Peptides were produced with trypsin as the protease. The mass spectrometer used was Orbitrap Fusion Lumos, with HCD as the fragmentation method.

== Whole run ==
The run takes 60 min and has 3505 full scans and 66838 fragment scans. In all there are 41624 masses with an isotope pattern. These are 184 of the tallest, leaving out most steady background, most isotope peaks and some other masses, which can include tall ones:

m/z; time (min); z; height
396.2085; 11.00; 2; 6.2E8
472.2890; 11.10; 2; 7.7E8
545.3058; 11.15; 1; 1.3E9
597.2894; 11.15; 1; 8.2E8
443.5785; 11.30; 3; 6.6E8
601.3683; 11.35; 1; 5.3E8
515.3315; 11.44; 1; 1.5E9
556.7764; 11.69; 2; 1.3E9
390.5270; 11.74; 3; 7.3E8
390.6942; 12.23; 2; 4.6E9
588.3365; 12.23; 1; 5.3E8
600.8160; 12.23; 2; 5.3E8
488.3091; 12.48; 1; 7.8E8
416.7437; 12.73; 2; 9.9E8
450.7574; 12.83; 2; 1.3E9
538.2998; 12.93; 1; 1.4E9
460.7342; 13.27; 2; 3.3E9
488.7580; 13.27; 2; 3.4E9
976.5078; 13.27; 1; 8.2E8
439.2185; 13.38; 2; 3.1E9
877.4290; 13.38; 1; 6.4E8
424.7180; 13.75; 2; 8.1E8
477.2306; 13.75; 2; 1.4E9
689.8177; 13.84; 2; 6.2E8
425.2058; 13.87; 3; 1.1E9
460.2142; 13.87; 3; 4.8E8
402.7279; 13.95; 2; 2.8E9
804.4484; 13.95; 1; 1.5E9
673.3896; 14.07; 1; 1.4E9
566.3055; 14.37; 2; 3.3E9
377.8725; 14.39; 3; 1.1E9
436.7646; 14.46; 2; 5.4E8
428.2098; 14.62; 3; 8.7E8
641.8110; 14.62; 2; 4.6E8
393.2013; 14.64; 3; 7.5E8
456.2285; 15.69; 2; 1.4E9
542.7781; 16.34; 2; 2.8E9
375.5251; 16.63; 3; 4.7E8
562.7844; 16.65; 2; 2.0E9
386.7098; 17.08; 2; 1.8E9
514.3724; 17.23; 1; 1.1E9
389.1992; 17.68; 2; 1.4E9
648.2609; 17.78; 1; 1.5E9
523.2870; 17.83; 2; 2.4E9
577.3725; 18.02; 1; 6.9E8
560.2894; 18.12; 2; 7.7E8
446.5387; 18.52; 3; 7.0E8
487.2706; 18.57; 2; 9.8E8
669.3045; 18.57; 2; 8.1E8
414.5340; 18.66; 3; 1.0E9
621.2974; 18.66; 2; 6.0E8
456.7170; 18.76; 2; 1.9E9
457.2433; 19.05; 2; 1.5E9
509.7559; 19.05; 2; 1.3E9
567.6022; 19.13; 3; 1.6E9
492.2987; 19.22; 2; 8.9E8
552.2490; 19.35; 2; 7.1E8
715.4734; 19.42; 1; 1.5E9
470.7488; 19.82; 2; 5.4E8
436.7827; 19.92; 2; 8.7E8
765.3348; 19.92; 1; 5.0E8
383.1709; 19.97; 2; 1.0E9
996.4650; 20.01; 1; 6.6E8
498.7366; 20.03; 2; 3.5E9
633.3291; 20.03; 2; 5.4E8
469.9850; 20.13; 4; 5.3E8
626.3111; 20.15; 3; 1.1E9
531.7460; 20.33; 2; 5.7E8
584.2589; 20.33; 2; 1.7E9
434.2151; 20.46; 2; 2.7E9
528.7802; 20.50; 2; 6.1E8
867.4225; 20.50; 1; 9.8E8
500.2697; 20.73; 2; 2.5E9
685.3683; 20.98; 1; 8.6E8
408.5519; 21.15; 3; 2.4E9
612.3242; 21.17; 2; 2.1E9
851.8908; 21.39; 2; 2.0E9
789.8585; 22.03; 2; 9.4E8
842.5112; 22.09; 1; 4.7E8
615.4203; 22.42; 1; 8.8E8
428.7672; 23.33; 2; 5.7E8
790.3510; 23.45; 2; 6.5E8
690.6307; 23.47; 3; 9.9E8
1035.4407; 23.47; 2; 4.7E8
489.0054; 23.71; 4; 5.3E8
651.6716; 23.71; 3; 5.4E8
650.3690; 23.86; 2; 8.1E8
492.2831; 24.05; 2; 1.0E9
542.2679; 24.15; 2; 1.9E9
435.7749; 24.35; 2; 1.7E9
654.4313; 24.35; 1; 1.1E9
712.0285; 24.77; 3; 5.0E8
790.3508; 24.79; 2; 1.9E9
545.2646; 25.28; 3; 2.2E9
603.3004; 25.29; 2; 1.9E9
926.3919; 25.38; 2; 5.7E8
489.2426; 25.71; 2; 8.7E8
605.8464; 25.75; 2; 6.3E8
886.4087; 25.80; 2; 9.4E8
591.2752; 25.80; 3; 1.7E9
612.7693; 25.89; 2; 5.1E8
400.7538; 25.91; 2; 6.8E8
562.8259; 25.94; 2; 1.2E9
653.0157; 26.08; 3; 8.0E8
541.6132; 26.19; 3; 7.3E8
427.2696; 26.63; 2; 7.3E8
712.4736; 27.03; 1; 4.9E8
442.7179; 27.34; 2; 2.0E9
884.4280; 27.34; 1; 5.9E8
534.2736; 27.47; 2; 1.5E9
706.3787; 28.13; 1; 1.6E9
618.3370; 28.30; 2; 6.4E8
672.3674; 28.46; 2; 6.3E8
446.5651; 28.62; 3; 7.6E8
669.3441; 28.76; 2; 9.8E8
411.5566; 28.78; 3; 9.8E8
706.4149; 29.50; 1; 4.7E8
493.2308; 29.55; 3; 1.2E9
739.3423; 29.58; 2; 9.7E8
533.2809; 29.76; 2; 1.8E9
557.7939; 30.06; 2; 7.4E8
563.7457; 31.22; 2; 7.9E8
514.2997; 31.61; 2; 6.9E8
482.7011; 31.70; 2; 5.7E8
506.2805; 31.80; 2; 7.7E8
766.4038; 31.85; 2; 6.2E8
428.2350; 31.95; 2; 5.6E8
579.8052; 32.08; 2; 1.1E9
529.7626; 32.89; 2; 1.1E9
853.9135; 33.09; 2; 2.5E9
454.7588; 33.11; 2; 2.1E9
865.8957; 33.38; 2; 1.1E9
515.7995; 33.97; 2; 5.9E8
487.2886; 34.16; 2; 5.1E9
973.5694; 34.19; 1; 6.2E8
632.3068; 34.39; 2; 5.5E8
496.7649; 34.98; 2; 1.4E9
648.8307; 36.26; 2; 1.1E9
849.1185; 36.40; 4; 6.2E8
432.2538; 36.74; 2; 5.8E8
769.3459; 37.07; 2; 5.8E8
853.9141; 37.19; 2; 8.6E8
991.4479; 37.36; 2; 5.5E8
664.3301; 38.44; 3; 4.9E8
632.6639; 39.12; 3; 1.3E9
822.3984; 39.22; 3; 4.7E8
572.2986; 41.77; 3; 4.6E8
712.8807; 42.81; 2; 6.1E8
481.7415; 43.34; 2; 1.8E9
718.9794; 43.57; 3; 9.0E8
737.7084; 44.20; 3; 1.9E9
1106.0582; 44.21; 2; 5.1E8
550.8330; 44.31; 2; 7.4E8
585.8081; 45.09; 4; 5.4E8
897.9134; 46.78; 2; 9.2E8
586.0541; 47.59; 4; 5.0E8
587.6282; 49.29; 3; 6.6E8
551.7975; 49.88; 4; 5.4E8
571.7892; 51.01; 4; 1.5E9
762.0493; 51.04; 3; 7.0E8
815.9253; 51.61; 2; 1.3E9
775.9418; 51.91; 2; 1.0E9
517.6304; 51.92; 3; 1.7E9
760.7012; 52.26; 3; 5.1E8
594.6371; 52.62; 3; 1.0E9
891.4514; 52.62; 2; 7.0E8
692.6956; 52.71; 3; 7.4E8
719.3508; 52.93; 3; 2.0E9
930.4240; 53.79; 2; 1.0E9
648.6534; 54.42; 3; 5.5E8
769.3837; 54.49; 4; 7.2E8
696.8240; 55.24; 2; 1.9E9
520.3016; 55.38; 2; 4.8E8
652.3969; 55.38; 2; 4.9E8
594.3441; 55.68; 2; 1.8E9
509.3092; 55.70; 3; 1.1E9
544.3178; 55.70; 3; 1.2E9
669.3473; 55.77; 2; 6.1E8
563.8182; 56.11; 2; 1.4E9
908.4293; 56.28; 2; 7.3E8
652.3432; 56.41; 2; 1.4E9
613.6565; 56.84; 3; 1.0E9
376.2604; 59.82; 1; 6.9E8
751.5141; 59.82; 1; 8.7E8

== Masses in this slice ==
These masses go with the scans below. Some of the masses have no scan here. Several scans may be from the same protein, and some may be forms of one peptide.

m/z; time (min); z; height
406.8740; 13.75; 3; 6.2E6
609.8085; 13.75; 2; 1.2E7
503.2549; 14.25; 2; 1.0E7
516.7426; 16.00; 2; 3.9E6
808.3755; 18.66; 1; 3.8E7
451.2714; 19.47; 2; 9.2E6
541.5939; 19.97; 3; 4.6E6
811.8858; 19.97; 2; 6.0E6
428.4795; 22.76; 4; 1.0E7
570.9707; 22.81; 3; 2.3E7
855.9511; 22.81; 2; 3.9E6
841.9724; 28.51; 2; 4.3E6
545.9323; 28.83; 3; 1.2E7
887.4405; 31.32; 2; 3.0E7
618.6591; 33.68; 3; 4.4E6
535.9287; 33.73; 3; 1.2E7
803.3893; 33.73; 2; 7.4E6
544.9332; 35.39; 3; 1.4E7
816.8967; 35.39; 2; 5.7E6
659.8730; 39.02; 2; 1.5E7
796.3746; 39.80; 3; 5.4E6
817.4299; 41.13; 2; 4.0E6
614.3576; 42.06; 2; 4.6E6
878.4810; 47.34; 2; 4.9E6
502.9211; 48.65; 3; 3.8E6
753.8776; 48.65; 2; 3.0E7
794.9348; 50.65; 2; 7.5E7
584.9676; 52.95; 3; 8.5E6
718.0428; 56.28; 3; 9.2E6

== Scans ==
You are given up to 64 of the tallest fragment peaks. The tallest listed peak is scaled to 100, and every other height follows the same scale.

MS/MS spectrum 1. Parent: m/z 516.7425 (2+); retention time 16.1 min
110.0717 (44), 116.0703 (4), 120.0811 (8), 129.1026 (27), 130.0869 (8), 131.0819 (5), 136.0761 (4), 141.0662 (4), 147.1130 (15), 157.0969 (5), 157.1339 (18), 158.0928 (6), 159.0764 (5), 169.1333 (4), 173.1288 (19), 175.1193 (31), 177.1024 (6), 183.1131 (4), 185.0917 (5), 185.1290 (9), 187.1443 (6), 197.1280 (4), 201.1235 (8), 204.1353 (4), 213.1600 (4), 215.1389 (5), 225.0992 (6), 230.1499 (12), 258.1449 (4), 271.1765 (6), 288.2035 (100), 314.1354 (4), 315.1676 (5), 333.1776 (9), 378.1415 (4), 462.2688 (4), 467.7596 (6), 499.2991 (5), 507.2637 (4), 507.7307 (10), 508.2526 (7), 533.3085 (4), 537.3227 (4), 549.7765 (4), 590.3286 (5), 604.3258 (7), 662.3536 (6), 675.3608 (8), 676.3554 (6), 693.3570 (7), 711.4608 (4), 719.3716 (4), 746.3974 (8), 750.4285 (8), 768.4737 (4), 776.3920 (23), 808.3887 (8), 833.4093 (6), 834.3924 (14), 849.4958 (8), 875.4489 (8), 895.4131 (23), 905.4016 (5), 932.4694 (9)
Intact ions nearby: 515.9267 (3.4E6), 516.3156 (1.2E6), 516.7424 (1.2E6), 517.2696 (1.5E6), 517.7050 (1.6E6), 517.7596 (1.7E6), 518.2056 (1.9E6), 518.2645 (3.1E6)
Assignments: y1 at 175.12 | y5 at 693.36 | y6 at 808.39 | y7 at 895.41 | b2 at 225.10 | y1-NH3 at 158.09 | precursor-H2O(2+) at 507.73 | immonium H at 110.07 | immonium F at 120.08
Top hit: HSDEFIER
Match probability: 65%

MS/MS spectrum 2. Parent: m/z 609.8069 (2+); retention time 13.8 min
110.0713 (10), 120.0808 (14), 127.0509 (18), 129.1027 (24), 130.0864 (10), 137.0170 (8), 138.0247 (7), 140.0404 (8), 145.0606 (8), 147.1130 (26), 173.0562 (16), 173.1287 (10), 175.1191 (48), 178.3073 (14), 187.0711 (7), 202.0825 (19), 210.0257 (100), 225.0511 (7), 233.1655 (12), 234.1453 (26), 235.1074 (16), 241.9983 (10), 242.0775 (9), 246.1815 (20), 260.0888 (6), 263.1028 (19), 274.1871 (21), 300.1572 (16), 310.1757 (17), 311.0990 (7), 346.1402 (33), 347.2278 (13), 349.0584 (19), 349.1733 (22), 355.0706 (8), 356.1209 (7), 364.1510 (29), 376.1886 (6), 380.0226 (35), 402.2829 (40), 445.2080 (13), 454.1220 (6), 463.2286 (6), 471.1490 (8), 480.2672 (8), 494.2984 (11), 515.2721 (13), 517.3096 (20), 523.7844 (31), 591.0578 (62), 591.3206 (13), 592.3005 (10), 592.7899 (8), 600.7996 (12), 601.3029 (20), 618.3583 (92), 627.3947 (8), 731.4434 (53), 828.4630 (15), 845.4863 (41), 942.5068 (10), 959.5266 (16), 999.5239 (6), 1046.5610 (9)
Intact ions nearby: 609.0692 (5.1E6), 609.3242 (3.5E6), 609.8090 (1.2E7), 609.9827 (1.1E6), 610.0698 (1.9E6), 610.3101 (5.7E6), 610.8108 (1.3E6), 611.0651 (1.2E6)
Assignments: y1 at 175.12 | y2 at 274.19 | y3 at 402.28 | y4 at 517.31 | y5 at 618.36 | y6 at 731.44 | y7 at 845.49 | y8 at 959.53 | y8(2+) at 480.27 | y9 at 1046.56 | y9(2+) at 523.78 | b2 at 173.06 | b3 at 260.09 | y7-NH3 at 828.46 | y8-NH3 at 942.51 | y9-NH3(2+) at 515.27 | b3-H2O at 242.08 | b4-H2O at 356.12 | b5-NH3 at 471.15 | a2 at 145.06 | precursor-H2O(2+) at 600.80 | int(SN) at 202.08
Top hit: GDSNNLTDKVR
Match probability: 99%

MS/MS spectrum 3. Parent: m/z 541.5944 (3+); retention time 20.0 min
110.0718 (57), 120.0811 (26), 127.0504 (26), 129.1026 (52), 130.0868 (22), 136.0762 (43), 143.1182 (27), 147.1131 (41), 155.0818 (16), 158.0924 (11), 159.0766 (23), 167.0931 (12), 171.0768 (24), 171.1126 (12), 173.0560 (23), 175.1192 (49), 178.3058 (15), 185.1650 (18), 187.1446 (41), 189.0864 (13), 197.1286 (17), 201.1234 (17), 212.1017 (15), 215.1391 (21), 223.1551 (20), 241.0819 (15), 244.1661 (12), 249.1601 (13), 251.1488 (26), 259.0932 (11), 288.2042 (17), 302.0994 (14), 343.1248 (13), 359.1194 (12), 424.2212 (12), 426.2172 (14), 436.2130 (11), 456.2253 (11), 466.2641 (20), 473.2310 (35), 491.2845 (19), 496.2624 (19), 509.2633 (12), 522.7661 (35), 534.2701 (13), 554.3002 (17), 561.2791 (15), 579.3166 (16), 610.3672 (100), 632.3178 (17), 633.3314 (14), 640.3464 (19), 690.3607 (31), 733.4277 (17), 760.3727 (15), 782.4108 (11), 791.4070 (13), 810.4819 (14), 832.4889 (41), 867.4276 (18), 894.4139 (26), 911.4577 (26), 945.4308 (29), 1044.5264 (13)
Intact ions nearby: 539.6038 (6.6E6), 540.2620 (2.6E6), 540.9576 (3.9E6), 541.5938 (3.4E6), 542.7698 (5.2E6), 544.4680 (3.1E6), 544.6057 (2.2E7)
Assignments: y1 at 147.11 | y3 at 424.22 | y4 at 561.28 | y5 at 632.32 | y6 at 760.37 | y8(2+) at 473.23 | y9 at 1044.53 | y9(2+) at 522.77 | b2 at 173.06 | b3 at 302.10 | y1-H2O at 129.10 | y1-NH3 at 130.09 | immonium H at 110.07 | immonium Y at 136.08
Top hit: GDEYIVGQQAHNYK with an M+1 precursor
Match probability: 99%

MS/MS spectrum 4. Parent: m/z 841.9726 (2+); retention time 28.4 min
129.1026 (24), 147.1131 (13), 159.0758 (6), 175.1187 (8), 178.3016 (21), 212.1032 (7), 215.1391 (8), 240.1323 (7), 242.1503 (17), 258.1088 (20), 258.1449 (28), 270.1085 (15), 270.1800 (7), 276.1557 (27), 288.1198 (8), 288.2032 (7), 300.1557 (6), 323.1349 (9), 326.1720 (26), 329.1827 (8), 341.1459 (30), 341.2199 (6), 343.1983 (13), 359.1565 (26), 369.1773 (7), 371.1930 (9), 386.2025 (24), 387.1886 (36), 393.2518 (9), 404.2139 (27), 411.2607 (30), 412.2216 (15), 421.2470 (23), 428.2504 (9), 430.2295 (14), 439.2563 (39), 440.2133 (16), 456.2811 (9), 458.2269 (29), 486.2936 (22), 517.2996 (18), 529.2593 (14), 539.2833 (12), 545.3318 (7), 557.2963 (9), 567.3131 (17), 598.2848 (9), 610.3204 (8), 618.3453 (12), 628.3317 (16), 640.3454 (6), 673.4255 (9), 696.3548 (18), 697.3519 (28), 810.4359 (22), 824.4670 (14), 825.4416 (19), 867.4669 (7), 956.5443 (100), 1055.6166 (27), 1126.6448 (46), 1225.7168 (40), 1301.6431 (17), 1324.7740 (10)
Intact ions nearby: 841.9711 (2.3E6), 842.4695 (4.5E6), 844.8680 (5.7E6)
Assignments: y1 at 147.11 | y5 at 517.30 | y9 at 956.54 | y10 at 1055.62 | y11 at 1126.64 | y12 at 1225.72 | y13 at 1324.77 | b3 at 288.12 | b4 at 359.16 | b5 at 458.23 | b6 at 557.30 | b7 at 628.33 | y1-H2O at 129.10 | y4-H2O at 428.25 | y8-H2O(2+) at 421.25 | b3-H2O at 270.11 | b4-H2O at 341.15 | b5-H2O at 440.21 | b6-H2O at 539.28 | b7-H2O at 610.32 | a5 at 430.23 | int(AS) at 159.08 | int(ADA) at 258.11 | int(SAV) at 258.14 | int(AVV) at 270.18 | int(DAL) at 300.16 | int(ASAV) at 329.18 | int(AVVA) at 341.22 | int(AE[Methyl]K) at 343.20 | int(ADAL) at 371.19 | int(KADA) at 386.20
Top hit: EASAVVAVPAE[Methyl]KADALK
Match probability: 55%
Other candidates: EASAVVAVPAEK[Methyl]ADALK (30%)

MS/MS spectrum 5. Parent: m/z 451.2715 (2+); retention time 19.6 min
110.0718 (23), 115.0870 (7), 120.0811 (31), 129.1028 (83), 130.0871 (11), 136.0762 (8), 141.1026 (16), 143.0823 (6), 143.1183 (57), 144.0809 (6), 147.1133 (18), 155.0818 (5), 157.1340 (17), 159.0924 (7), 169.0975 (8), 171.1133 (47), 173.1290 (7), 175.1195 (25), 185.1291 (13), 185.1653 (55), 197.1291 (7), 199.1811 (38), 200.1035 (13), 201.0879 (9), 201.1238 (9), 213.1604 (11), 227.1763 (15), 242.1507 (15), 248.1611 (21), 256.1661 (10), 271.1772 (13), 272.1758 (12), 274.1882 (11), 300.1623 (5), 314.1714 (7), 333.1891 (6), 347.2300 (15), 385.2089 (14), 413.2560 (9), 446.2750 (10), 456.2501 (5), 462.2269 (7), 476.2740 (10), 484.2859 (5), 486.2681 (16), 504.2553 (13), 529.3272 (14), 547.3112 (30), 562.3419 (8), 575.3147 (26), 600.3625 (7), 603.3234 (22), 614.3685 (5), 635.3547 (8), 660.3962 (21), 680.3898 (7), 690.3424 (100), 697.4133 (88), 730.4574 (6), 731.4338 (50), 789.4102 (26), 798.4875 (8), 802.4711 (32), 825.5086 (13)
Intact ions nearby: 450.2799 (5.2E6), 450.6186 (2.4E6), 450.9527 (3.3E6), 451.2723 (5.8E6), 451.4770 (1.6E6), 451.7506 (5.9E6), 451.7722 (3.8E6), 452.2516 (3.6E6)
Assignments: y1 at 147.11 | y2 at 248.16 | y3 at 347.23 | y4 at 476.27 | y5 at 547.31 | y6 at 660.40 | y7 at 731.43 | y8 at 802.47 | b2 at 171.11 | b3 at 242.15 | y1-H2O at 129.10 | y1-NH3 at 130.09 | a2 at 143.12 | int(AAL) at 256.17 | int(LAE) at 314.17 | int(ALAE) at 385.21
Top hit: VAALAEVTK
Match probability: 99%

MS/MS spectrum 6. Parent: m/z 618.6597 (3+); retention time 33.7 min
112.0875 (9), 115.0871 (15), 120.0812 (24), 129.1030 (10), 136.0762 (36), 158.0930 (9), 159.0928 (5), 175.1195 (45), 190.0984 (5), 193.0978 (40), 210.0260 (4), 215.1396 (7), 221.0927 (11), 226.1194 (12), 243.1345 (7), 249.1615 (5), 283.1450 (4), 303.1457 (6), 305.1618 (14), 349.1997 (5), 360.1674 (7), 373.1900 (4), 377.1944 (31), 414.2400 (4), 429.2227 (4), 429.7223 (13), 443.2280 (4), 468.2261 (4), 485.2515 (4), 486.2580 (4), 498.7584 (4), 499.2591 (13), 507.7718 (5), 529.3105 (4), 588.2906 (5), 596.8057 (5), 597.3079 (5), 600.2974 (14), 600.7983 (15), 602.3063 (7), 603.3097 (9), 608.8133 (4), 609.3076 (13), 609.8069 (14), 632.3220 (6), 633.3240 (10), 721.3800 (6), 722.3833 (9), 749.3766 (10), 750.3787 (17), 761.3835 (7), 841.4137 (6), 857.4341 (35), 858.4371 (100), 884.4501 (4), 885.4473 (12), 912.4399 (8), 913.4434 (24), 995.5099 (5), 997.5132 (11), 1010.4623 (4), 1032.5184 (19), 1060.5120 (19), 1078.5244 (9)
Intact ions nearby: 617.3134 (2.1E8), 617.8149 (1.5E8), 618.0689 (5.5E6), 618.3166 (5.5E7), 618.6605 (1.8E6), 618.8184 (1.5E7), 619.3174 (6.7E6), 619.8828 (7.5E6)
Assignments: y1 at 175.12 | y3 at 485.25 | y4 at 632.32 | y6 at 857.43 | y6(2+) at 429.22 | b7 at 841.41 | b8 at 997.51 | b8(2+) at 499.26 | y1-NH3 at 158.09 | y2-NH3 at 305.16 | y3-NH3 at 468.23 | y7-NH3(2+) at 498.76 | b10-NH3(2+) at 603.31 | int(PQF) at 373.19 | int(GYR) at 377.19 | immonium R-NH3 at 112.09 | immonium F at 120.08 | immonium Y at 136.08
Top hit: TPFFKGYRPQFYFR
Match probability: 45%

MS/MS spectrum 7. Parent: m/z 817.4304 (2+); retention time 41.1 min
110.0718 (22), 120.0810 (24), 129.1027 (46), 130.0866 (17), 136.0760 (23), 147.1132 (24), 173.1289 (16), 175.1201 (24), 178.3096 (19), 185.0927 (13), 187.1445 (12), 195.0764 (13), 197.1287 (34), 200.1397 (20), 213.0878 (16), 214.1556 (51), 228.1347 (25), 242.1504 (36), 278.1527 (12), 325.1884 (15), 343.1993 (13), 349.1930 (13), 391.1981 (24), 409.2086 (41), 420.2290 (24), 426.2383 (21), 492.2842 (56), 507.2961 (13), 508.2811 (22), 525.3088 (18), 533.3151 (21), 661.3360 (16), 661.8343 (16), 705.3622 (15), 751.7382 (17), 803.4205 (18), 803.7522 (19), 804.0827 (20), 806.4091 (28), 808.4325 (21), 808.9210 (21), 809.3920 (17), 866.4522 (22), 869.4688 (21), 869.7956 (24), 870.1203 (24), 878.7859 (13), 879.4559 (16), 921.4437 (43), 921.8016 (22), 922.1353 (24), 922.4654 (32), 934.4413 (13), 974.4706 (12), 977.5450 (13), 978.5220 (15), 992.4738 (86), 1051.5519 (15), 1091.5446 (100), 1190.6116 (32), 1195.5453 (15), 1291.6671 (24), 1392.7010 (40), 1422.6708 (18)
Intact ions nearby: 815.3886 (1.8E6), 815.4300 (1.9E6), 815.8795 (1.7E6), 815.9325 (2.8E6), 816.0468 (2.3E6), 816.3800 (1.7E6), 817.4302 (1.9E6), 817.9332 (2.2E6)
Assignments: y1 at 147.11 | y2 at 278.15 | y3 at 349.19 | y4 at 420.23 | y5 at 533.32 | y7 at 705.36 | y8 at 806.41 | y9 at 921.44 | y10 at 992.47 | y11 at 1091.54 | y12 at 1190.61 | y13 at 1291.67 | y14 at 1392.70 | b2 at 242.15 | b3 at 343.20 | y1-H2O at 129.10 | y1-NH3 at 130.09 | y10-H2O at 974.47 | b3-H2O at 325.19 | b4-H2O at 426.24 | b5-H2O at 525.31 | a2 at 214.16 | precursor-NH3(2+) at 808.92
Top hit: QLTTVVADTGDIAAMK
Match probability: 95%

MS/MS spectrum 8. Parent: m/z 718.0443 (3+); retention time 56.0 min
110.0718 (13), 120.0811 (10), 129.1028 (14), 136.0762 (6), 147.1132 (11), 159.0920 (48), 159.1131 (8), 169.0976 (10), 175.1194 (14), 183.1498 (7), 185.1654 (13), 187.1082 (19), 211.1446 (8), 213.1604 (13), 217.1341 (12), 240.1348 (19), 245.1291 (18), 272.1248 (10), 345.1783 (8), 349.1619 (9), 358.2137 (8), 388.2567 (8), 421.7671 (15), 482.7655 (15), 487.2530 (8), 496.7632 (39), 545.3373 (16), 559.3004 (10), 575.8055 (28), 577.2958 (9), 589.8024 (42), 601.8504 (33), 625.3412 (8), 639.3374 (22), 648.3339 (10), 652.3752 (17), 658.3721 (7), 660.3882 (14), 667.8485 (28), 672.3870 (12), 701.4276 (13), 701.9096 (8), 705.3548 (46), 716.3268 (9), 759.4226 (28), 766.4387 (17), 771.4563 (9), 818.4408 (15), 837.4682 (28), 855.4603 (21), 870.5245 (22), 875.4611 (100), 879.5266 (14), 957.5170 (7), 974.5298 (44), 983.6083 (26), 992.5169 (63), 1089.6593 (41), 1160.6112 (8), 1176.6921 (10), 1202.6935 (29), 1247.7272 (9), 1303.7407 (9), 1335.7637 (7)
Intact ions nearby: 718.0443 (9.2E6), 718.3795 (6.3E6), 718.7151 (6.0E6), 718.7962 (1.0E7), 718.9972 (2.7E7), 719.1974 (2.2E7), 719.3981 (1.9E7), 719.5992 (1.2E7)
Assignments: y1 at 175.12 | y5 at 577.30 | y6 at 648.33 | y7 at 705.35 | y8 at 818.44 | y9 at 875.46 | y10 at 974.53 | y11 at 1160.61 | b7 at 855.46 | b8 at 992.52 | b8(2+) at 496.76 | b9(2+) at 589.80 | b10(2+) at 639.34 | b11(2+) at 667.85 | int(VS-CO) at 159.11 | int(VS-H2O) at 169.10 | int(VS) at 187.11 | immonium H at 110.07 | immonium W at 159.09
Top hit: LDLDRIEHWVGLGATVSDR
Match probability: 99%

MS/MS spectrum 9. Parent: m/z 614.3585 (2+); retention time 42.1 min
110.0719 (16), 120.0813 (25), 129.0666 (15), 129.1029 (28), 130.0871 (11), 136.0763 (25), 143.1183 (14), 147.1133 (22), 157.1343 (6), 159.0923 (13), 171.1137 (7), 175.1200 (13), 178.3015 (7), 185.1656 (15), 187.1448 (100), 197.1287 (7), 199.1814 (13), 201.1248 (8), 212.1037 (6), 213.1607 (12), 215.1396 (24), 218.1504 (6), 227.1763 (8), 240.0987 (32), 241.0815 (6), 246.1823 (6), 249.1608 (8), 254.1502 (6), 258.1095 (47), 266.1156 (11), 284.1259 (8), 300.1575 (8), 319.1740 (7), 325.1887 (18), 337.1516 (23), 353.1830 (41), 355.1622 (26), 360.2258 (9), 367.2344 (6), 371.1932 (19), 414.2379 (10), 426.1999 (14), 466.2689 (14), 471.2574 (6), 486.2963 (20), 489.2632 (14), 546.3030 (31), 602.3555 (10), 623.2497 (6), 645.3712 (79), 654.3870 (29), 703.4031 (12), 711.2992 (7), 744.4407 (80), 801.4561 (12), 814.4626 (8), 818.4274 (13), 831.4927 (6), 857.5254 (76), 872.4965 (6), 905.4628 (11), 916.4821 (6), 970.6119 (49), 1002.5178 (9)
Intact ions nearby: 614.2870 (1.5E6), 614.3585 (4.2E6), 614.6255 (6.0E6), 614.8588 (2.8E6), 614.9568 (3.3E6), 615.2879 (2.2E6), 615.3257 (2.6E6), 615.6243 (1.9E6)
Assignments: y1 at 175.12 | y3 at 319.17 | y5 at 546.30 | y6 at 645.37 | y7 at 744.44 | y8 at 857.53 | y9 at 970.61 | b2 at 258.11 | b3 at 371.19 | b2-H2O at 240.10 | b2-NH3 at 241.08 | b3-H2O at 353.18 | b4-H2O at 466.27 | int(LV-CO) at 185.17 | int(IL-CO) at 199.18 | int(LS) at 201.12 | int(LV) at 213.16 | int(IL) at 227.18 | int(VNLS) at 414.24
Top hit: EQILVVNLSGR
Match probability: 99%

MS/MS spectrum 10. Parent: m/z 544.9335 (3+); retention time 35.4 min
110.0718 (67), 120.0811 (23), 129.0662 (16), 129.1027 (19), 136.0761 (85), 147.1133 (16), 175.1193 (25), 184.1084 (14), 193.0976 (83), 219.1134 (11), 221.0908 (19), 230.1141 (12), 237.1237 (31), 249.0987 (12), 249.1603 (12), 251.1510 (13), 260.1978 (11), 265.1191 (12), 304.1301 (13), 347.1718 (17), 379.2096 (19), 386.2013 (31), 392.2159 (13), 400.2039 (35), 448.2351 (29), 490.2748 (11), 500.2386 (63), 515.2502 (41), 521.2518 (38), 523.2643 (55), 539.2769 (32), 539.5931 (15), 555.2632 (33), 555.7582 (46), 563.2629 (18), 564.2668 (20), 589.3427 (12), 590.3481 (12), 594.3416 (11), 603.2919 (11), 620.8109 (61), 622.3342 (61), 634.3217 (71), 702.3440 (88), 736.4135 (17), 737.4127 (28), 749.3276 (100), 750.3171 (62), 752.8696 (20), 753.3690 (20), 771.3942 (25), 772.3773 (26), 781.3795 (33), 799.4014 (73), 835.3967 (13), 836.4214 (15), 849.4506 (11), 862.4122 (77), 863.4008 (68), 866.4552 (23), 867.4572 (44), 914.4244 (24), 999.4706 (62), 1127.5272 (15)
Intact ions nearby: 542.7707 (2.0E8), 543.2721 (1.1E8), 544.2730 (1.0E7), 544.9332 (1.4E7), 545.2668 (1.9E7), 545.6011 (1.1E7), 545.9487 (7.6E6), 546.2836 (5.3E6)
Assignments: y1 at 175.12 | y3 at 448.24 | y4 at 563.26 | y6 at 749.33 | y7 at 862.41 | y9 at 1127.53 | y9(2+) at 564.27 | y10(2+) at 620.81 | y11(2+) at 702.34 | y12(2+) at 752.87 | y13(2+) at 781.38 | y13(3+) at 521.25 | b2 at 129.07 | b3 at 230.11 | b6 at 634.32 | y9-H2O(2+) at 555.26 | y9-NH3(2+) at 555.76 | y13-H2O(2+) at 772.38 | b7-H2O at 753.37 | b8-H2O at 866.46 | int(TY-CO) at 237.12 | int(HL) at 251.15 | int(TY) at 265.12 | int(LQH) at 379.21 | immonium H at 110.07 | immonium Y at 136.08
Top hit: AGTYLQHLDADC[Carbamidomethyl]LR
Match probability: 99%
Probable co-eluting peptide: HNTGLVVDPYFSGTK/3 at m/z 545.61, with y1 at 147.11 | y4 at 392.22 | b5 at 523.26 | b6 at 622.33 | y7 at 799.40 | y8 at 914.42

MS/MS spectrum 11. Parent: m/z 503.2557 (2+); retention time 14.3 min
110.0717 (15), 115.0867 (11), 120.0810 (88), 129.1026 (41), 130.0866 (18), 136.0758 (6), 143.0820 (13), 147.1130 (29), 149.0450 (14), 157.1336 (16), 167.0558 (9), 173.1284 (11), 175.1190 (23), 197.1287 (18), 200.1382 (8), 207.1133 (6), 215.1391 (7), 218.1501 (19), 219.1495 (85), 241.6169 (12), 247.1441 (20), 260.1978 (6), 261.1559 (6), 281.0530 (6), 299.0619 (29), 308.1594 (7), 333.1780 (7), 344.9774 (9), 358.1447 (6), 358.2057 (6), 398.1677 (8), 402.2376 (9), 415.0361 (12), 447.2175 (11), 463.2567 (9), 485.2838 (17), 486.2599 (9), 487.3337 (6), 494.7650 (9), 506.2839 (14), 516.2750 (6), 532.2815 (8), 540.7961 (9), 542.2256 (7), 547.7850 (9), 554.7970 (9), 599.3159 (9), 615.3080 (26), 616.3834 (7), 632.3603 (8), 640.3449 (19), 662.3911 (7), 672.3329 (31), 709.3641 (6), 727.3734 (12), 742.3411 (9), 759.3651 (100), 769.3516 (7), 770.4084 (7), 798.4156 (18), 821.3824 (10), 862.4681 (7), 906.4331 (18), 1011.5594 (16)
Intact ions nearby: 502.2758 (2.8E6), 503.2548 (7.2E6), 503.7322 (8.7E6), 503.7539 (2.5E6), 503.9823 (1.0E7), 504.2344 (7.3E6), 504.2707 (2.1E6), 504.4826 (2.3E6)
Assignments: y1 at 147.11 | y2 at 218.15 | y3 at 333.18 | y4 at 447.22 | y6 at 615.31 | y6(2+) at 308.16 | y7 at 672.33 | y8 at 759.37 | y9 at 906.43 | b2 at 247.14 | y1-H2O at 129.10 | y1-NH3 at 130.09 | y2-H2O at 200.14 | y8-NH3 at 742.34 | a2 at 219.15 | int(PAND) at 398.17 | immonium F at 120.08
Top hit: VFSGPANDAK
Match probability: 99%

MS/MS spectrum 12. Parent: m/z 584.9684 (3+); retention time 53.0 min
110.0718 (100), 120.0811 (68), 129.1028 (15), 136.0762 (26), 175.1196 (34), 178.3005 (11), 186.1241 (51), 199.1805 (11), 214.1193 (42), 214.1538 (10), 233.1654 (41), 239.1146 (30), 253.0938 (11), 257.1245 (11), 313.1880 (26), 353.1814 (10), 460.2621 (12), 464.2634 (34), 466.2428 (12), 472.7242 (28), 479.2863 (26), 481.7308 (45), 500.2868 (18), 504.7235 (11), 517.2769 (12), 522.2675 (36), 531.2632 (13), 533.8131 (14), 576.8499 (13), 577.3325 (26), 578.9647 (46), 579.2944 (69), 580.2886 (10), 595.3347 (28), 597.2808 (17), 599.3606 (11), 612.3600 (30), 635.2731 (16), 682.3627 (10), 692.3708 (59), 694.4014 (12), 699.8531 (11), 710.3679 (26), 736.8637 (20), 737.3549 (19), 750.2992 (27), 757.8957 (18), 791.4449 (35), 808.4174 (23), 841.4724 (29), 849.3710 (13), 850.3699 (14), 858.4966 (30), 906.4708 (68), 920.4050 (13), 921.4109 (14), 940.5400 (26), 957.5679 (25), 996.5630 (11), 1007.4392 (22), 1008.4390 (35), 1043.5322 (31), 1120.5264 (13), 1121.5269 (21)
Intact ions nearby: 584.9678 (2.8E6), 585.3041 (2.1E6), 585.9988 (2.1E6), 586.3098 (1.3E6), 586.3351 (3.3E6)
Assignments: y1 at 175.12 | y4 at 464.26 | y5 at 579.29 | y6 at 692.37 | y7 at 791.44 | y8 at 906.47 | y9 at 1043.53 | y9(2+) at 522.27 | y13(2+) at 757.90 | y14(2+) at 808.42 | b2 at 239.11 | b4 at 466.24 | b5 at 597.28 | b6 at 710.37 | b8(2+) at 481.73 | b9(2+) at 531.26 | y12-NH3(2+) at 699.85 | b8-H2O(2+) at 472.72 | precursor-H2O(3+) at 578.96 | int(HD) at 253.09 | immonium H at 110.07 | immonium F at 120.08
Top hit: HTVQMLHDVLDAFAR
Match probability: 99%
Probable co-eluting peptide: LFQQILSAVDYC[Carbamidomethyl]HR/3 at m/z 583.96, with b4 at 517.28 | y4 at 635.27 | y5 at 750.30 | y6 at 849.37 | y7 at 920.41 | y8 at 1007.44 | y9 at 1120.53

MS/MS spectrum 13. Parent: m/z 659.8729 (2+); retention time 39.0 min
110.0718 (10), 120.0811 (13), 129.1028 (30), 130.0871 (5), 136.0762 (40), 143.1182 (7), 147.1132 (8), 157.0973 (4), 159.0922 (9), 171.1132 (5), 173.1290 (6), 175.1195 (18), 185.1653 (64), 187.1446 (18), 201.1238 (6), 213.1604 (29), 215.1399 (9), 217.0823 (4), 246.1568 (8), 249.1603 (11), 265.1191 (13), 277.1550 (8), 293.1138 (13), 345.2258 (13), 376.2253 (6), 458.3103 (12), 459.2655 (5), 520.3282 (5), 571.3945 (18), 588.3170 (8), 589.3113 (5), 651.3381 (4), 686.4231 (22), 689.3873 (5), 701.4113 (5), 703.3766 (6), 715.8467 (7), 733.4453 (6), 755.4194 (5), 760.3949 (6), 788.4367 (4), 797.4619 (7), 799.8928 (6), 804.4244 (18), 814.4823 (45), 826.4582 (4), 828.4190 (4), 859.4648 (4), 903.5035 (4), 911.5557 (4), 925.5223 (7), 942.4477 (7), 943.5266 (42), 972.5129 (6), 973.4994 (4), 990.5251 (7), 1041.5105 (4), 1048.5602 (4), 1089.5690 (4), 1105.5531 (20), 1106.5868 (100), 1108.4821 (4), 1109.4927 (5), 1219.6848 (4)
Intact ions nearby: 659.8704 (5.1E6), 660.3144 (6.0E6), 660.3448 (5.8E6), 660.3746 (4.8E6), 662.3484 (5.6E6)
Assignments: y1 at 175.12 | y2 at 246.16 | y3 at 345.23 | y4 at 458.31 | y5 at 571.39 | y6 at 686.42 | y7 at 814.48 | y8 at 943.53 | y9 at 1106.59 | b2 at 213.16 | b3 at 376.23 | y7-NH3 at 797.46 | y8-H2O at 925.52 | y9-NH3 at 1089.57 | a2 at 185.17 | int(VA-CO) at 143.12 | int(VA) at 171.11 | int(IY-CO) at 249.16 | int(YE-CO) at 265.12 | int(IY) at 277.16 | int(YE) at 293.11 | immonium Y at 136.08
Top hit: VIYEQDLIVAR
Match probability: 99%

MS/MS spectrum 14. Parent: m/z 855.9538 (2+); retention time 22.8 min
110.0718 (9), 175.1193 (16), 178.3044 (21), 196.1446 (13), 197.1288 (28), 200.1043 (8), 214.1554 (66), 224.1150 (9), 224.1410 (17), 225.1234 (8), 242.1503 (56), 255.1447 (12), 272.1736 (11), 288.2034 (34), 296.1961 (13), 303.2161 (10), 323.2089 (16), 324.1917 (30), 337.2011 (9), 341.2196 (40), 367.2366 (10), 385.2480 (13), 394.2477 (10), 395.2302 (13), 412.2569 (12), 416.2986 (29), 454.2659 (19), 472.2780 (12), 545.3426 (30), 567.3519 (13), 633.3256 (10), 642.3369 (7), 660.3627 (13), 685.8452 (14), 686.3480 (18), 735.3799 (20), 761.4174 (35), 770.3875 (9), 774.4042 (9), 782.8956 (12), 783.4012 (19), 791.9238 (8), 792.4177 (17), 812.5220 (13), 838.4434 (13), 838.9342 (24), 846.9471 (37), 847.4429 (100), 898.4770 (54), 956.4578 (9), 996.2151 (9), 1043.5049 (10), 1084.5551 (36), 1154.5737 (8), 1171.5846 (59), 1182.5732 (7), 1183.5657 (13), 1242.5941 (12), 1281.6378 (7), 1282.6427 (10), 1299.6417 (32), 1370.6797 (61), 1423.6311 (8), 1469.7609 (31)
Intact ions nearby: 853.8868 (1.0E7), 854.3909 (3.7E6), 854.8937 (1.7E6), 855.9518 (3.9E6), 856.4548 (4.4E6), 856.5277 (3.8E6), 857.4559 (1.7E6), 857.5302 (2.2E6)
Assignments: y2 at 303.22 | y3 at 416.30 | y4 at 545.34 | y5 at 660.36 | y6 at 761.42 | y7 at 898.48 | y8 at 1084.56 | y9 at 1171.58 | y10 at 1299.64 | y11 at 1370.68 | y11(2+) at 685.85 | y12 at 1469.76 | y12(2+) at 735.38 | y13(2+) at 791.92 | b2 at 242.15 | b3 at 341.22 | b4 at 412.26 | b13(2+) at 782.90 | y9-NH3 at 1154.57 | y10-H2O at 1281.64 | y13-NH3(2+) at 783.40 | b2-H2O at 224.14 | b2-NH3 at 225.12 | b3-H2O at 323.21 | b3-NH3 at 324.19 | b4-H2O at 394.25 | b4-NH3 at 395.23 | a2 at 214.16 | precursor-H2O(2+) at 846.95 | precursor-NH3(2+) at 847.44 | int(AQ) at 200.10 | immonium H at 110.07 | y11(2+)+i at 686.35 | y10-H2O+i at 1282.64
Top hit: QLVAQSWHTDEIRK
Match probability: 99%

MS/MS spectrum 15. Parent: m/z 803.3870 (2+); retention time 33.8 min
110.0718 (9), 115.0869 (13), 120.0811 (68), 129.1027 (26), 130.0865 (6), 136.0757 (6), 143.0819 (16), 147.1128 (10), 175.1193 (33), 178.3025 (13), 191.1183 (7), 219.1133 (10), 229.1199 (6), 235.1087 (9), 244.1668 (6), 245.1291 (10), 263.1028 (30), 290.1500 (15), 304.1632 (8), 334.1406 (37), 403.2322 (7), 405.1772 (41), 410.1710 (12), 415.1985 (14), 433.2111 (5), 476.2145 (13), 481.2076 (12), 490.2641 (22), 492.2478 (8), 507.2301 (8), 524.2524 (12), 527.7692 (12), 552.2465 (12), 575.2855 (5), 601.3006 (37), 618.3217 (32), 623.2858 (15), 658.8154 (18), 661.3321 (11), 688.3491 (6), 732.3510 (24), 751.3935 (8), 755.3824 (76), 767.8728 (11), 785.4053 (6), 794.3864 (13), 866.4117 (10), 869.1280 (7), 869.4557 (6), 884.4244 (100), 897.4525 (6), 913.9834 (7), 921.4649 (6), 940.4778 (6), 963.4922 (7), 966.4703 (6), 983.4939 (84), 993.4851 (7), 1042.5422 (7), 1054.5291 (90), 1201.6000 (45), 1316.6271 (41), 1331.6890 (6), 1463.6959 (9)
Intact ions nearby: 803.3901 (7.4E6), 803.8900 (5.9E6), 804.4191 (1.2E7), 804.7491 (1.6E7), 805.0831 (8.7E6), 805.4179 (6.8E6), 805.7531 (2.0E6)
Assignments: y1 at 175.12 | y3 at 403.23 | y4 at 490.26 | y5 at 618.32 | y6 at 755.38 | y7 at 884.42 | y8 at 983.49 | y8(2+) at 492.25 | y9 at 1054.53 | y9(2+) at 527.77 | y10 at 1201.60 | y10(2+) at 601.30 | y12 at 1463.70 | y12(2+) at 732.35 | y13(2+) at 767.87 | b2 at 143.08 | b3 at 290.15 | b4 at 405.18 | b5 at 552.25 | b6 at 623.29 | b12 at 1316.63 | b12(2+) at 658.82 | y7-H2O at 866.41 | y8-NH3 at 966.47 | a2 at 115.09 | a5 at 524.25 | precursor-H2O(2+) at 794.39 | int(AF-CO) at 191.12 | int(AF) at 219.11 | int(VE) at 229.12 | int(FD-CO) at 235.11 | int(FD) at 263.10 | int(AFD) at 334.14 | int(FDF) at 410.17 | int(DFAV) at 433.21 | int(AFDF) at 481.21 | immonium H at 110.07 | immonium F at 120.08
Top hit: AAFDFAVEHQSLDR
Match probability: 99%

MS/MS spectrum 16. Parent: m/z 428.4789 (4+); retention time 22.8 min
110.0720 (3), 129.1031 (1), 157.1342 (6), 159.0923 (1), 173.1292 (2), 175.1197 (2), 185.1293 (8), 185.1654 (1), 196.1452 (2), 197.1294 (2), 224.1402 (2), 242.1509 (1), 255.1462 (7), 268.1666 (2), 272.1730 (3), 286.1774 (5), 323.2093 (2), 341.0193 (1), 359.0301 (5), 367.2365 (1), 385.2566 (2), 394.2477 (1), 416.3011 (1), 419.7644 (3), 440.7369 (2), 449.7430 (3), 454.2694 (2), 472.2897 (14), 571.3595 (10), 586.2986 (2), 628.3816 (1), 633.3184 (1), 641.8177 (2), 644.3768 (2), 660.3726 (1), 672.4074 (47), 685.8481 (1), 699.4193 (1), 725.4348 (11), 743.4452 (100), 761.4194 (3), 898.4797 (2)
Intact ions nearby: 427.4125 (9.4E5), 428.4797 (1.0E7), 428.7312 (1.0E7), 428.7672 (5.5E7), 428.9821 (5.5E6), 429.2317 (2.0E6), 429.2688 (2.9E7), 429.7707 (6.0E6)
Same neutral mass as scan 14, at another charge and at about the same time. The peaks in common include that scan's b2, y3, y5, y6, y7 and y11(2+).
Assignments: y3 at 416.30 | y5 at 660.37 | y6 at 761.42 | y7 at 898.48 | y7(2+) at 449.74 | y9(2+) at 586.30 | y11(2+) at 685.85 | b2 at 242.15 | y1-H2O at 129.10 | y7-H2O(2+) at 440.74 | y10-NH3(2+) at 641.82 | b2-H2O at 224.14 | b3-H2O at 323.21 | b4-H2O at 394.25 | immonium H at 110.07 | immonium W at 159.09
Top hit: QLVAQSWHTDEIRK
Match probability: 90%

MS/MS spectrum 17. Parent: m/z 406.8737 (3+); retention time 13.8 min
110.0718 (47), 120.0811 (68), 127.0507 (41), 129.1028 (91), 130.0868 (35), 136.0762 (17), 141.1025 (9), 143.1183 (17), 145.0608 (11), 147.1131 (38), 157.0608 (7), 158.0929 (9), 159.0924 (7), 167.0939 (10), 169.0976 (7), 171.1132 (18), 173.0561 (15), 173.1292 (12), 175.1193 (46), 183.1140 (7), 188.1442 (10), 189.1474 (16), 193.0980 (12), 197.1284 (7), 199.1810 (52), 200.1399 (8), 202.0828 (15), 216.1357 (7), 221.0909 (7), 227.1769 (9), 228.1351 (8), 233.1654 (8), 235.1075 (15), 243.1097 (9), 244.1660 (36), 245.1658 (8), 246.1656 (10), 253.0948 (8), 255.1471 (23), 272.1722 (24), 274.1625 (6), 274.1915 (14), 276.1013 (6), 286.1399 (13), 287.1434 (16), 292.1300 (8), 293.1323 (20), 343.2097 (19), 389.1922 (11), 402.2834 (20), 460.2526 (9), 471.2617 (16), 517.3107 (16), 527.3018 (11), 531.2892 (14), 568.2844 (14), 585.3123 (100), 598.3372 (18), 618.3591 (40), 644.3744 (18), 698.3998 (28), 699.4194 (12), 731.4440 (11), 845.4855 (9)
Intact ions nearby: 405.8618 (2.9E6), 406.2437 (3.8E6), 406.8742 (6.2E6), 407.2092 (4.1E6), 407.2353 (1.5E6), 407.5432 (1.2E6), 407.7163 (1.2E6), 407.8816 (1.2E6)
Same neutral mass as scan 2, at another charge and at about the same time. The peaks in common include scan 2's b2, y1, y2, y3, y4, y5, y6 and y7.
Assignments: y1 at 175.12 | y2 at 274.19 | y3 at 402.28 | y4 at 517.31 | y5 at 618.36 | y6 at 731.44 | y7 at 845.49 | b2 at 173.06 | y1-NH3 at 158.09 | y8-H2O(2+) at 471.26 | a2 at 145.06
Top hit: GDSNNLTDKVR
Match probability: 99%

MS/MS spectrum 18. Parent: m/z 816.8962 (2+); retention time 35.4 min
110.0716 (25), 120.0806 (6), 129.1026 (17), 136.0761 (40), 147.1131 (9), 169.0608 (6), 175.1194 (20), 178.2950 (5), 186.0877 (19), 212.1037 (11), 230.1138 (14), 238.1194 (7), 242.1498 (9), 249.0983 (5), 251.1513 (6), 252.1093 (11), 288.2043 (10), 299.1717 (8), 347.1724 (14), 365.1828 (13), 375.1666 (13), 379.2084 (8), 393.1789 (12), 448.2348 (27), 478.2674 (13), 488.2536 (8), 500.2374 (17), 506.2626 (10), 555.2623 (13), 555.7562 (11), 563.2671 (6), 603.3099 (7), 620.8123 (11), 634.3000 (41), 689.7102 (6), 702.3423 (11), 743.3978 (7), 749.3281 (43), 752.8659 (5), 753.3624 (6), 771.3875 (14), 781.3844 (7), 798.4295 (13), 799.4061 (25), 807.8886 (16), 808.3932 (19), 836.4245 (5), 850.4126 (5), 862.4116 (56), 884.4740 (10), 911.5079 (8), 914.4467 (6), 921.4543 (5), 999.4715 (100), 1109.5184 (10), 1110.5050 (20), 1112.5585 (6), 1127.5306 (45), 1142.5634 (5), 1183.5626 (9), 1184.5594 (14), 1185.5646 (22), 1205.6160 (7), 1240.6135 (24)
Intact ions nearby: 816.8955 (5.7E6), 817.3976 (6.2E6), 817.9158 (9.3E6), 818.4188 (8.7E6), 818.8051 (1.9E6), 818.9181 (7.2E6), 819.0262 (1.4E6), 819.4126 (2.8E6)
The same neutral mass as scan 10, at another charge and at about the same time. The peaks in common include that scan's y4, y6, y7, y9, y10(2+), y11(2+), y12(2+) and y13(2+).
Assignments: y1 at 175.12 | y2 at 288.20 | y3 at 448.23 | y4 at 563.27 | y5 at 634.30 | y6 at 749.33 | y7 at 862.41 | y8(2+) at 500.24 | y9 at 1127.53 | y10 at 1240.61 | y10(2+) at 620.81 | y11(2+) at 702.34 | y12(2+) at 752.87 | y13(2+) at 781.38 | b3 at 230.11 | b4 at 393.18 | b5 at 506.26 | b7 at 771.39 | b8 at 884.47 | b11 at 1185.56 | y9-H2O at 1109.52 | y9-NH3 at 1110.51 | y9-H2O(2+) at 555.26 | y9-NH3(2+) at 555.76 | b3-H2O at 212.10 | b4-H2O at 375.17 | b5-H2O at 488.25 | a4 at 365.18 | a5 at 478.27 | precursor-H2O(2+) at 807.89 | int(LQ) at 242.15 | int(HL) at 251.15 | int(LQH) at 379.21 | immonium H at 110.07 | immonium Y at 136.08 | y12(2+)+i at 753.36 | precursor-H2O(2+)+i at 808.39
Top hit: AGTYLQHLDADC[Carbamidomethyl]LR
Match probability: 99%

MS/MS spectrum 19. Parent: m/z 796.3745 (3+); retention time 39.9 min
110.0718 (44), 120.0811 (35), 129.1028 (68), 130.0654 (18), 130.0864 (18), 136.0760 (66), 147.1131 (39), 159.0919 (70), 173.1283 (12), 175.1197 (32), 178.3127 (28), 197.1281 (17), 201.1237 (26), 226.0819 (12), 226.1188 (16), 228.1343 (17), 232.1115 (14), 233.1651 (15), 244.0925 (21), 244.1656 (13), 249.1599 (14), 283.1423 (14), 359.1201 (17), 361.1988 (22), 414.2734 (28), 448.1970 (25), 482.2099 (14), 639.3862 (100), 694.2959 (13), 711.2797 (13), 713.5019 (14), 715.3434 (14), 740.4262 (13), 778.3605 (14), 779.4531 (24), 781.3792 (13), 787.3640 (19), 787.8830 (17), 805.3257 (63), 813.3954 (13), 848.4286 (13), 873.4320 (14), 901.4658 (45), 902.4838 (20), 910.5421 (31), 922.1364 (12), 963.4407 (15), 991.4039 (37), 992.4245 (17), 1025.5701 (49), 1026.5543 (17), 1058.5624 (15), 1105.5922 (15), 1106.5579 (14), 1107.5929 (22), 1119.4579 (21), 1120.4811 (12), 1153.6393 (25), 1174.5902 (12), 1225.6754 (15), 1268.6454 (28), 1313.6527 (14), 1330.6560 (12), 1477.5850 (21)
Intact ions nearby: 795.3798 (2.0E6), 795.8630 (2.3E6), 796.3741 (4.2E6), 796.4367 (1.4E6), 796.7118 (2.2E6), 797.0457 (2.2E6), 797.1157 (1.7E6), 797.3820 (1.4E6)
Assignments: y1 at 147.11 | y4 at 414.27 | y6 at 639.39 | y7 at 740.43 | y9 at 910.54 | y10 at 1025.57 | y12 at 1153.64 | y13 at 1268.65 | b3 at 448.20 | b7 at 805.33 | b8 at 991.40 | b9 at 1119.46 | b13 at 1477.59 | y1-H2O at 129.10 | y1-NH3 at 130.09 | y8-H2O at 779.45 | a2 at 283.14 | int(PQ) at 226.12 | int(QD) at 244.09 | int(DGAD) at 359.12 | immonium H at 110.07 | immonium F at 120.08 | immonium Y at 136.08 | immonium W at 159.09
Top hit: YFHN[Deamidated]GGQWQDGADIGTPQGPIK
Match probability: 85%
Other candidates: YFHNGGQ[Deamidated]WQDGADIGTPQGPIK (5%)

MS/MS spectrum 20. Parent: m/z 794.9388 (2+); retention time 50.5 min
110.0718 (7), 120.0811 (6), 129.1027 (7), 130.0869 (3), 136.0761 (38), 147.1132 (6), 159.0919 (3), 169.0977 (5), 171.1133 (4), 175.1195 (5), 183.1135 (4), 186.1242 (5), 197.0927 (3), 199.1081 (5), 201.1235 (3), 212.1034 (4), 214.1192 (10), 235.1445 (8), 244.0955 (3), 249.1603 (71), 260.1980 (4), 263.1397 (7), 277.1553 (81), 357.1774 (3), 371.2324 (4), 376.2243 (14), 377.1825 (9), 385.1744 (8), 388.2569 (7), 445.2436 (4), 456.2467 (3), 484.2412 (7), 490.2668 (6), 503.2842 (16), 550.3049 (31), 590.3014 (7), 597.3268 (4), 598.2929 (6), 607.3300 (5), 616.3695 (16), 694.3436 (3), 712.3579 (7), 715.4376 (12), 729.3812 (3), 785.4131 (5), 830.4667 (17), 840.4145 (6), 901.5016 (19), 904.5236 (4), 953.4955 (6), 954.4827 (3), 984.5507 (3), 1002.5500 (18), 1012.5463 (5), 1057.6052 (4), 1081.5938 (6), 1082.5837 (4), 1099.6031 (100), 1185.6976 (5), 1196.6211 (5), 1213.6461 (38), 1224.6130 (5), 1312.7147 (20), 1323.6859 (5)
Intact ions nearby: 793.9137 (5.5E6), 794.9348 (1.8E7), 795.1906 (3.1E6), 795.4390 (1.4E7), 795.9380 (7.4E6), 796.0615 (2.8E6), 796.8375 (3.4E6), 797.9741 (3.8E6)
Assignments: y1 at 147.11 | y2 at 260.20 | y3 at 388.26 | y4 at 503.28 | y5 at 616.37 | y6 at 715.44 | y7 at 830.47 | y8 at 901.50 | y9 at 1002.55 | y10 at 1099.60 | y10(2+) at 550.30 | y11 at 1213.65 | y11(2+) at 607.33 | y12 at 1312.71 | b2 at 277.16 | b3 at 376.22 | b4 at 490.27 | y1-H2O at 129.10 | y1-NH3 at 130.09 | y3-NH3 at 371.23 | y10-H2O at 1081.59 | y10-NH3 at 1082.58 | y11-NH3 at 1196.62 | y13-H2O(2+) at 729.38 | a2 at 249.16 | int(PT-CO) at 171.11 | int(VN-CO) at 186.12 | int(PT) at 199.11 | int(NP) at 212.10 | int(VN) at 214.12 | int(YV-CO) at 235.14 | int(DQ) at 244.10 | int(YV) at 263.14 | int(IDQ) at 357.18 | int(YVN) at 377.18 | int(PTAD) at 385.17 | int(VIDQ) at 456.25 | int(PTADV) at 484.24 | int(PTADVI) at 597.33 | immonium Y at 136.08
Top hit: IYVNPTADVIDQLK
Match probability: 90%

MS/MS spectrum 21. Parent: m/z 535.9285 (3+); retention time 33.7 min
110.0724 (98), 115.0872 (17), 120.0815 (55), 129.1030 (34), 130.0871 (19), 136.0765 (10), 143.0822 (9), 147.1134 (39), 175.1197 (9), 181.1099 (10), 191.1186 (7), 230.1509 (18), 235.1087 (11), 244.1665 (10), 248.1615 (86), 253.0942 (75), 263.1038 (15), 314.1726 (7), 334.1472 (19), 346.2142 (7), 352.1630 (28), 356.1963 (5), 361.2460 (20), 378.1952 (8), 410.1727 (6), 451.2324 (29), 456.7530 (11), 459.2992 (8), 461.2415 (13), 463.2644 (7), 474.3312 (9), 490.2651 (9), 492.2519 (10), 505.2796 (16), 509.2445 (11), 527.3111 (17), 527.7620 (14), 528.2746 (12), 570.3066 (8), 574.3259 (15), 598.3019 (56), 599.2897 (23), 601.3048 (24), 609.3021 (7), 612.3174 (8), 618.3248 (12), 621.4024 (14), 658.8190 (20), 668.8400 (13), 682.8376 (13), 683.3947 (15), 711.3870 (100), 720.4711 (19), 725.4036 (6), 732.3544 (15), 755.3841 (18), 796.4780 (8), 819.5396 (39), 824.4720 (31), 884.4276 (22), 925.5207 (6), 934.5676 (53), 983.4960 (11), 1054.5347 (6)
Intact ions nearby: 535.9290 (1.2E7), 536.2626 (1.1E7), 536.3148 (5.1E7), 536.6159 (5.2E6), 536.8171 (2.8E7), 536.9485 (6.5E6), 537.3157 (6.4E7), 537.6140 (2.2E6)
Same neutral mass as scan 15, at another charge and at about the same time. The peaks in common include that scan's y5, y6, y7, y8, y8(2+), y9, y10(2+) and y12(2+).
Assignments: y1 at 175.12 | y4 at 490.27 | y5 at 618.32 | y6 at 755.38 | y6(2+) at 378.20 | y7 at 884.43 | y8 at 983.50 | y8(2+) at 492.25 | y9 at 1054.53 | y10(2+) at 601.30 | y12(2+) at 732.35 | b2 at 143.08 | b12(2+) at 658.82 | a2 at 115.09 | int(FDF) at 410.17 | immonium H at 110.07 | immonium F at 120.08
Top hit: AAFDFAVEHQSLDR
Match probability: 99%
Probable co-eluting peptide: HDVVFLITK/2 at m/z 536.32, with y1 at 147.11 | y2 at 248.16 | b2 at 253.09 | b3 at 352.16 | y3 at 361.25 | b4 at 451.23 | y4 at 474.33 | b5 at 598.30 | y5 at 621.40 | b6 at 711.39 | y6 at 720.47 | y7 at 819.54 | b7 at 824.47 | b8 at 925.52 | y8 at 934.57

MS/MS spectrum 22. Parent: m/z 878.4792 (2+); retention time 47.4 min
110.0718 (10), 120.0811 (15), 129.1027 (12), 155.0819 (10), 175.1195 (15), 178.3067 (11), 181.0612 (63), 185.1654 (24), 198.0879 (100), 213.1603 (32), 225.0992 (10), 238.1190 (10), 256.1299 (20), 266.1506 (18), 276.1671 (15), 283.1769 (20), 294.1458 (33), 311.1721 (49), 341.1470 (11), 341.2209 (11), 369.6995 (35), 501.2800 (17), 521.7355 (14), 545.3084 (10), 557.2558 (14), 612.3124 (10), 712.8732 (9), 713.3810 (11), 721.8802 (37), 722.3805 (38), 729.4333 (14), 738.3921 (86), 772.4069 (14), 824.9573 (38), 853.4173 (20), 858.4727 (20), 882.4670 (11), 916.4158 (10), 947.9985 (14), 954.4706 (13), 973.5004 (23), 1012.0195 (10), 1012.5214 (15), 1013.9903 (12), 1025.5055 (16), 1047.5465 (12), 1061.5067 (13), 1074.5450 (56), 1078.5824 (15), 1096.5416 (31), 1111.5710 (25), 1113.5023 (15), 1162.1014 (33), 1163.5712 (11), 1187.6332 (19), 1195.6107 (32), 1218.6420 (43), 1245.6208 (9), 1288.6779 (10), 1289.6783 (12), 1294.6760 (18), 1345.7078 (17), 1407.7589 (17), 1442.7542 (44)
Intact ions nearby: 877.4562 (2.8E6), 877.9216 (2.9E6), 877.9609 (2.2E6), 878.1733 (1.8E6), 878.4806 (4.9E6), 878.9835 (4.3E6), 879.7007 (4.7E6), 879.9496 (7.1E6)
Assignments: y1 at 175.12 | y4 at 545.31 | y6 at 729.43 | y7 at 858.47 | y8 at 973.50 | y9 at 1074.55 | y10 at 1187.63 | y11 at 1288.68 | y12 at 1345.71 | y13 at 1442.75 | y13(2+) at 721.88 | y14(2+) at 772.41 | b2 at 213.16 | y13-H2O(2+) at 712.87 | a2 at 185.17 | int(TPG-H2O) at 238.12 | int(TPG) at 256.13 | y13-H2O(2+)+i at 713.38 | y13(2+)+i at 722.38 | y11+i at 1289.68
Top hit: IVTPGTITDEALLQER
Match probability: 99%

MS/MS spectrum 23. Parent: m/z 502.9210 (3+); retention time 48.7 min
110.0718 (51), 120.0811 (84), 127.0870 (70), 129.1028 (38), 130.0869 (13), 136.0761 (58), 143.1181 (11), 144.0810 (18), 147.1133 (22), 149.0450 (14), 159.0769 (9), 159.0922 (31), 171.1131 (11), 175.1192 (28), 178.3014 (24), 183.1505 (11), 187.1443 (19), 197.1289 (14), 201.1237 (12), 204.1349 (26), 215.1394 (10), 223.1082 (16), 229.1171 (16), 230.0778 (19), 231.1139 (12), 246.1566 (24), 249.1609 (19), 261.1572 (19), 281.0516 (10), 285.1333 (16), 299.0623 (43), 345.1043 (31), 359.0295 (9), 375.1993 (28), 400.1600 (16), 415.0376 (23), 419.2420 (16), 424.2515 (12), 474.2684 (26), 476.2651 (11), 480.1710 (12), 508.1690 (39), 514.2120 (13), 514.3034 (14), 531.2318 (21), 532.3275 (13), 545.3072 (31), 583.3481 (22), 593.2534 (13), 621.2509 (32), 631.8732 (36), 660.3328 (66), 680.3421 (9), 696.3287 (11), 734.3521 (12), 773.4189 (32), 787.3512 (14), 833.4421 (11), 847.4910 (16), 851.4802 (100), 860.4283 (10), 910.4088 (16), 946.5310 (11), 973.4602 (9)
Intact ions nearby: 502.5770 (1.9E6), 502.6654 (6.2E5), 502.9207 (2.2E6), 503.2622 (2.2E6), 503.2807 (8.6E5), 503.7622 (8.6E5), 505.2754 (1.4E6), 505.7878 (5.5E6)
Assignments: y1 at 147.11 | y2 at 261.16 | y3 at 375.20 | y4 at 474.27 | y5 at 545.31 | y6 at 660.33 | y7 at 773.42 | b2 at 230.08 | b3 at 345.10 | b4 at 508.17 | b5 at 621.25 | y1-H2O at 129.10 | y1-NH3 at 130.09 | a4 at 480.17 | immonium Y at 136.08
Top hit: NDDYLILDAVNNK
Match probability: 99%

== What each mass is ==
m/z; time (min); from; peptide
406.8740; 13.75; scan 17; GDSNNLTDKVR
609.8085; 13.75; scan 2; GDSNNLTDKVR
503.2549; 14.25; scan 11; VFSGPANDAK
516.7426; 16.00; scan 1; HSDEFIER (uncertain)
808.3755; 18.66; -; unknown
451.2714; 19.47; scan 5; VAALAEVTK
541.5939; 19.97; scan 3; GDEYIVGQQAHNYK with an M+1 precursor
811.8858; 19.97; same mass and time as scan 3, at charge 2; GDEYIVGQQAHNYK with an M+1 precursor
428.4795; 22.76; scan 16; QLVAQSWHTDEIRK
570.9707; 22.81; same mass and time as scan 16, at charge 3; QLVAQSWHTDEIRK
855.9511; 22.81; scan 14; QLVAQSWHTDEIRK
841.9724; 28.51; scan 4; EASAVVAVPAE[Methyl]KADALK (site uncertain)
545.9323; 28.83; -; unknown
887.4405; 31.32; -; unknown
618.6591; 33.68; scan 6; TPFFKGYRPQFYFR (only a guess)
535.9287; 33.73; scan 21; AAFDFAVEHQSLDR
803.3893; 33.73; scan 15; AAFDFAVEHQSLDR
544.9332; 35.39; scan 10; AGTYLQHLDADC[Carbamidomethyl]LR
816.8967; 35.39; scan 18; AGTYLQHLDADC[Carbamidomethyl]LR
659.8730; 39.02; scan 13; VIYEQDLIVAR
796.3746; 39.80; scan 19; YFHN[Deamidated]GGQWQDGADIGTPQGPIK (site uncertain)
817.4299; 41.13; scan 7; QLTTVVADTGDIAAMK
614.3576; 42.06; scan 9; EQILVVNLSGR
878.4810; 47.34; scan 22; IVTPGTITDEALLQER
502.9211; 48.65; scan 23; NDDYLILDAVNNK
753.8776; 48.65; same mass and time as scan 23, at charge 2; NDDYLILDAVNNK
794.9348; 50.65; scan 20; IYVNPTADVIDQLK
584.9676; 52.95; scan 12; HTVQMLHDVLDAFAR
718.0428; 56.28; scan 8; LDLDRIEHWVGLGATVSDR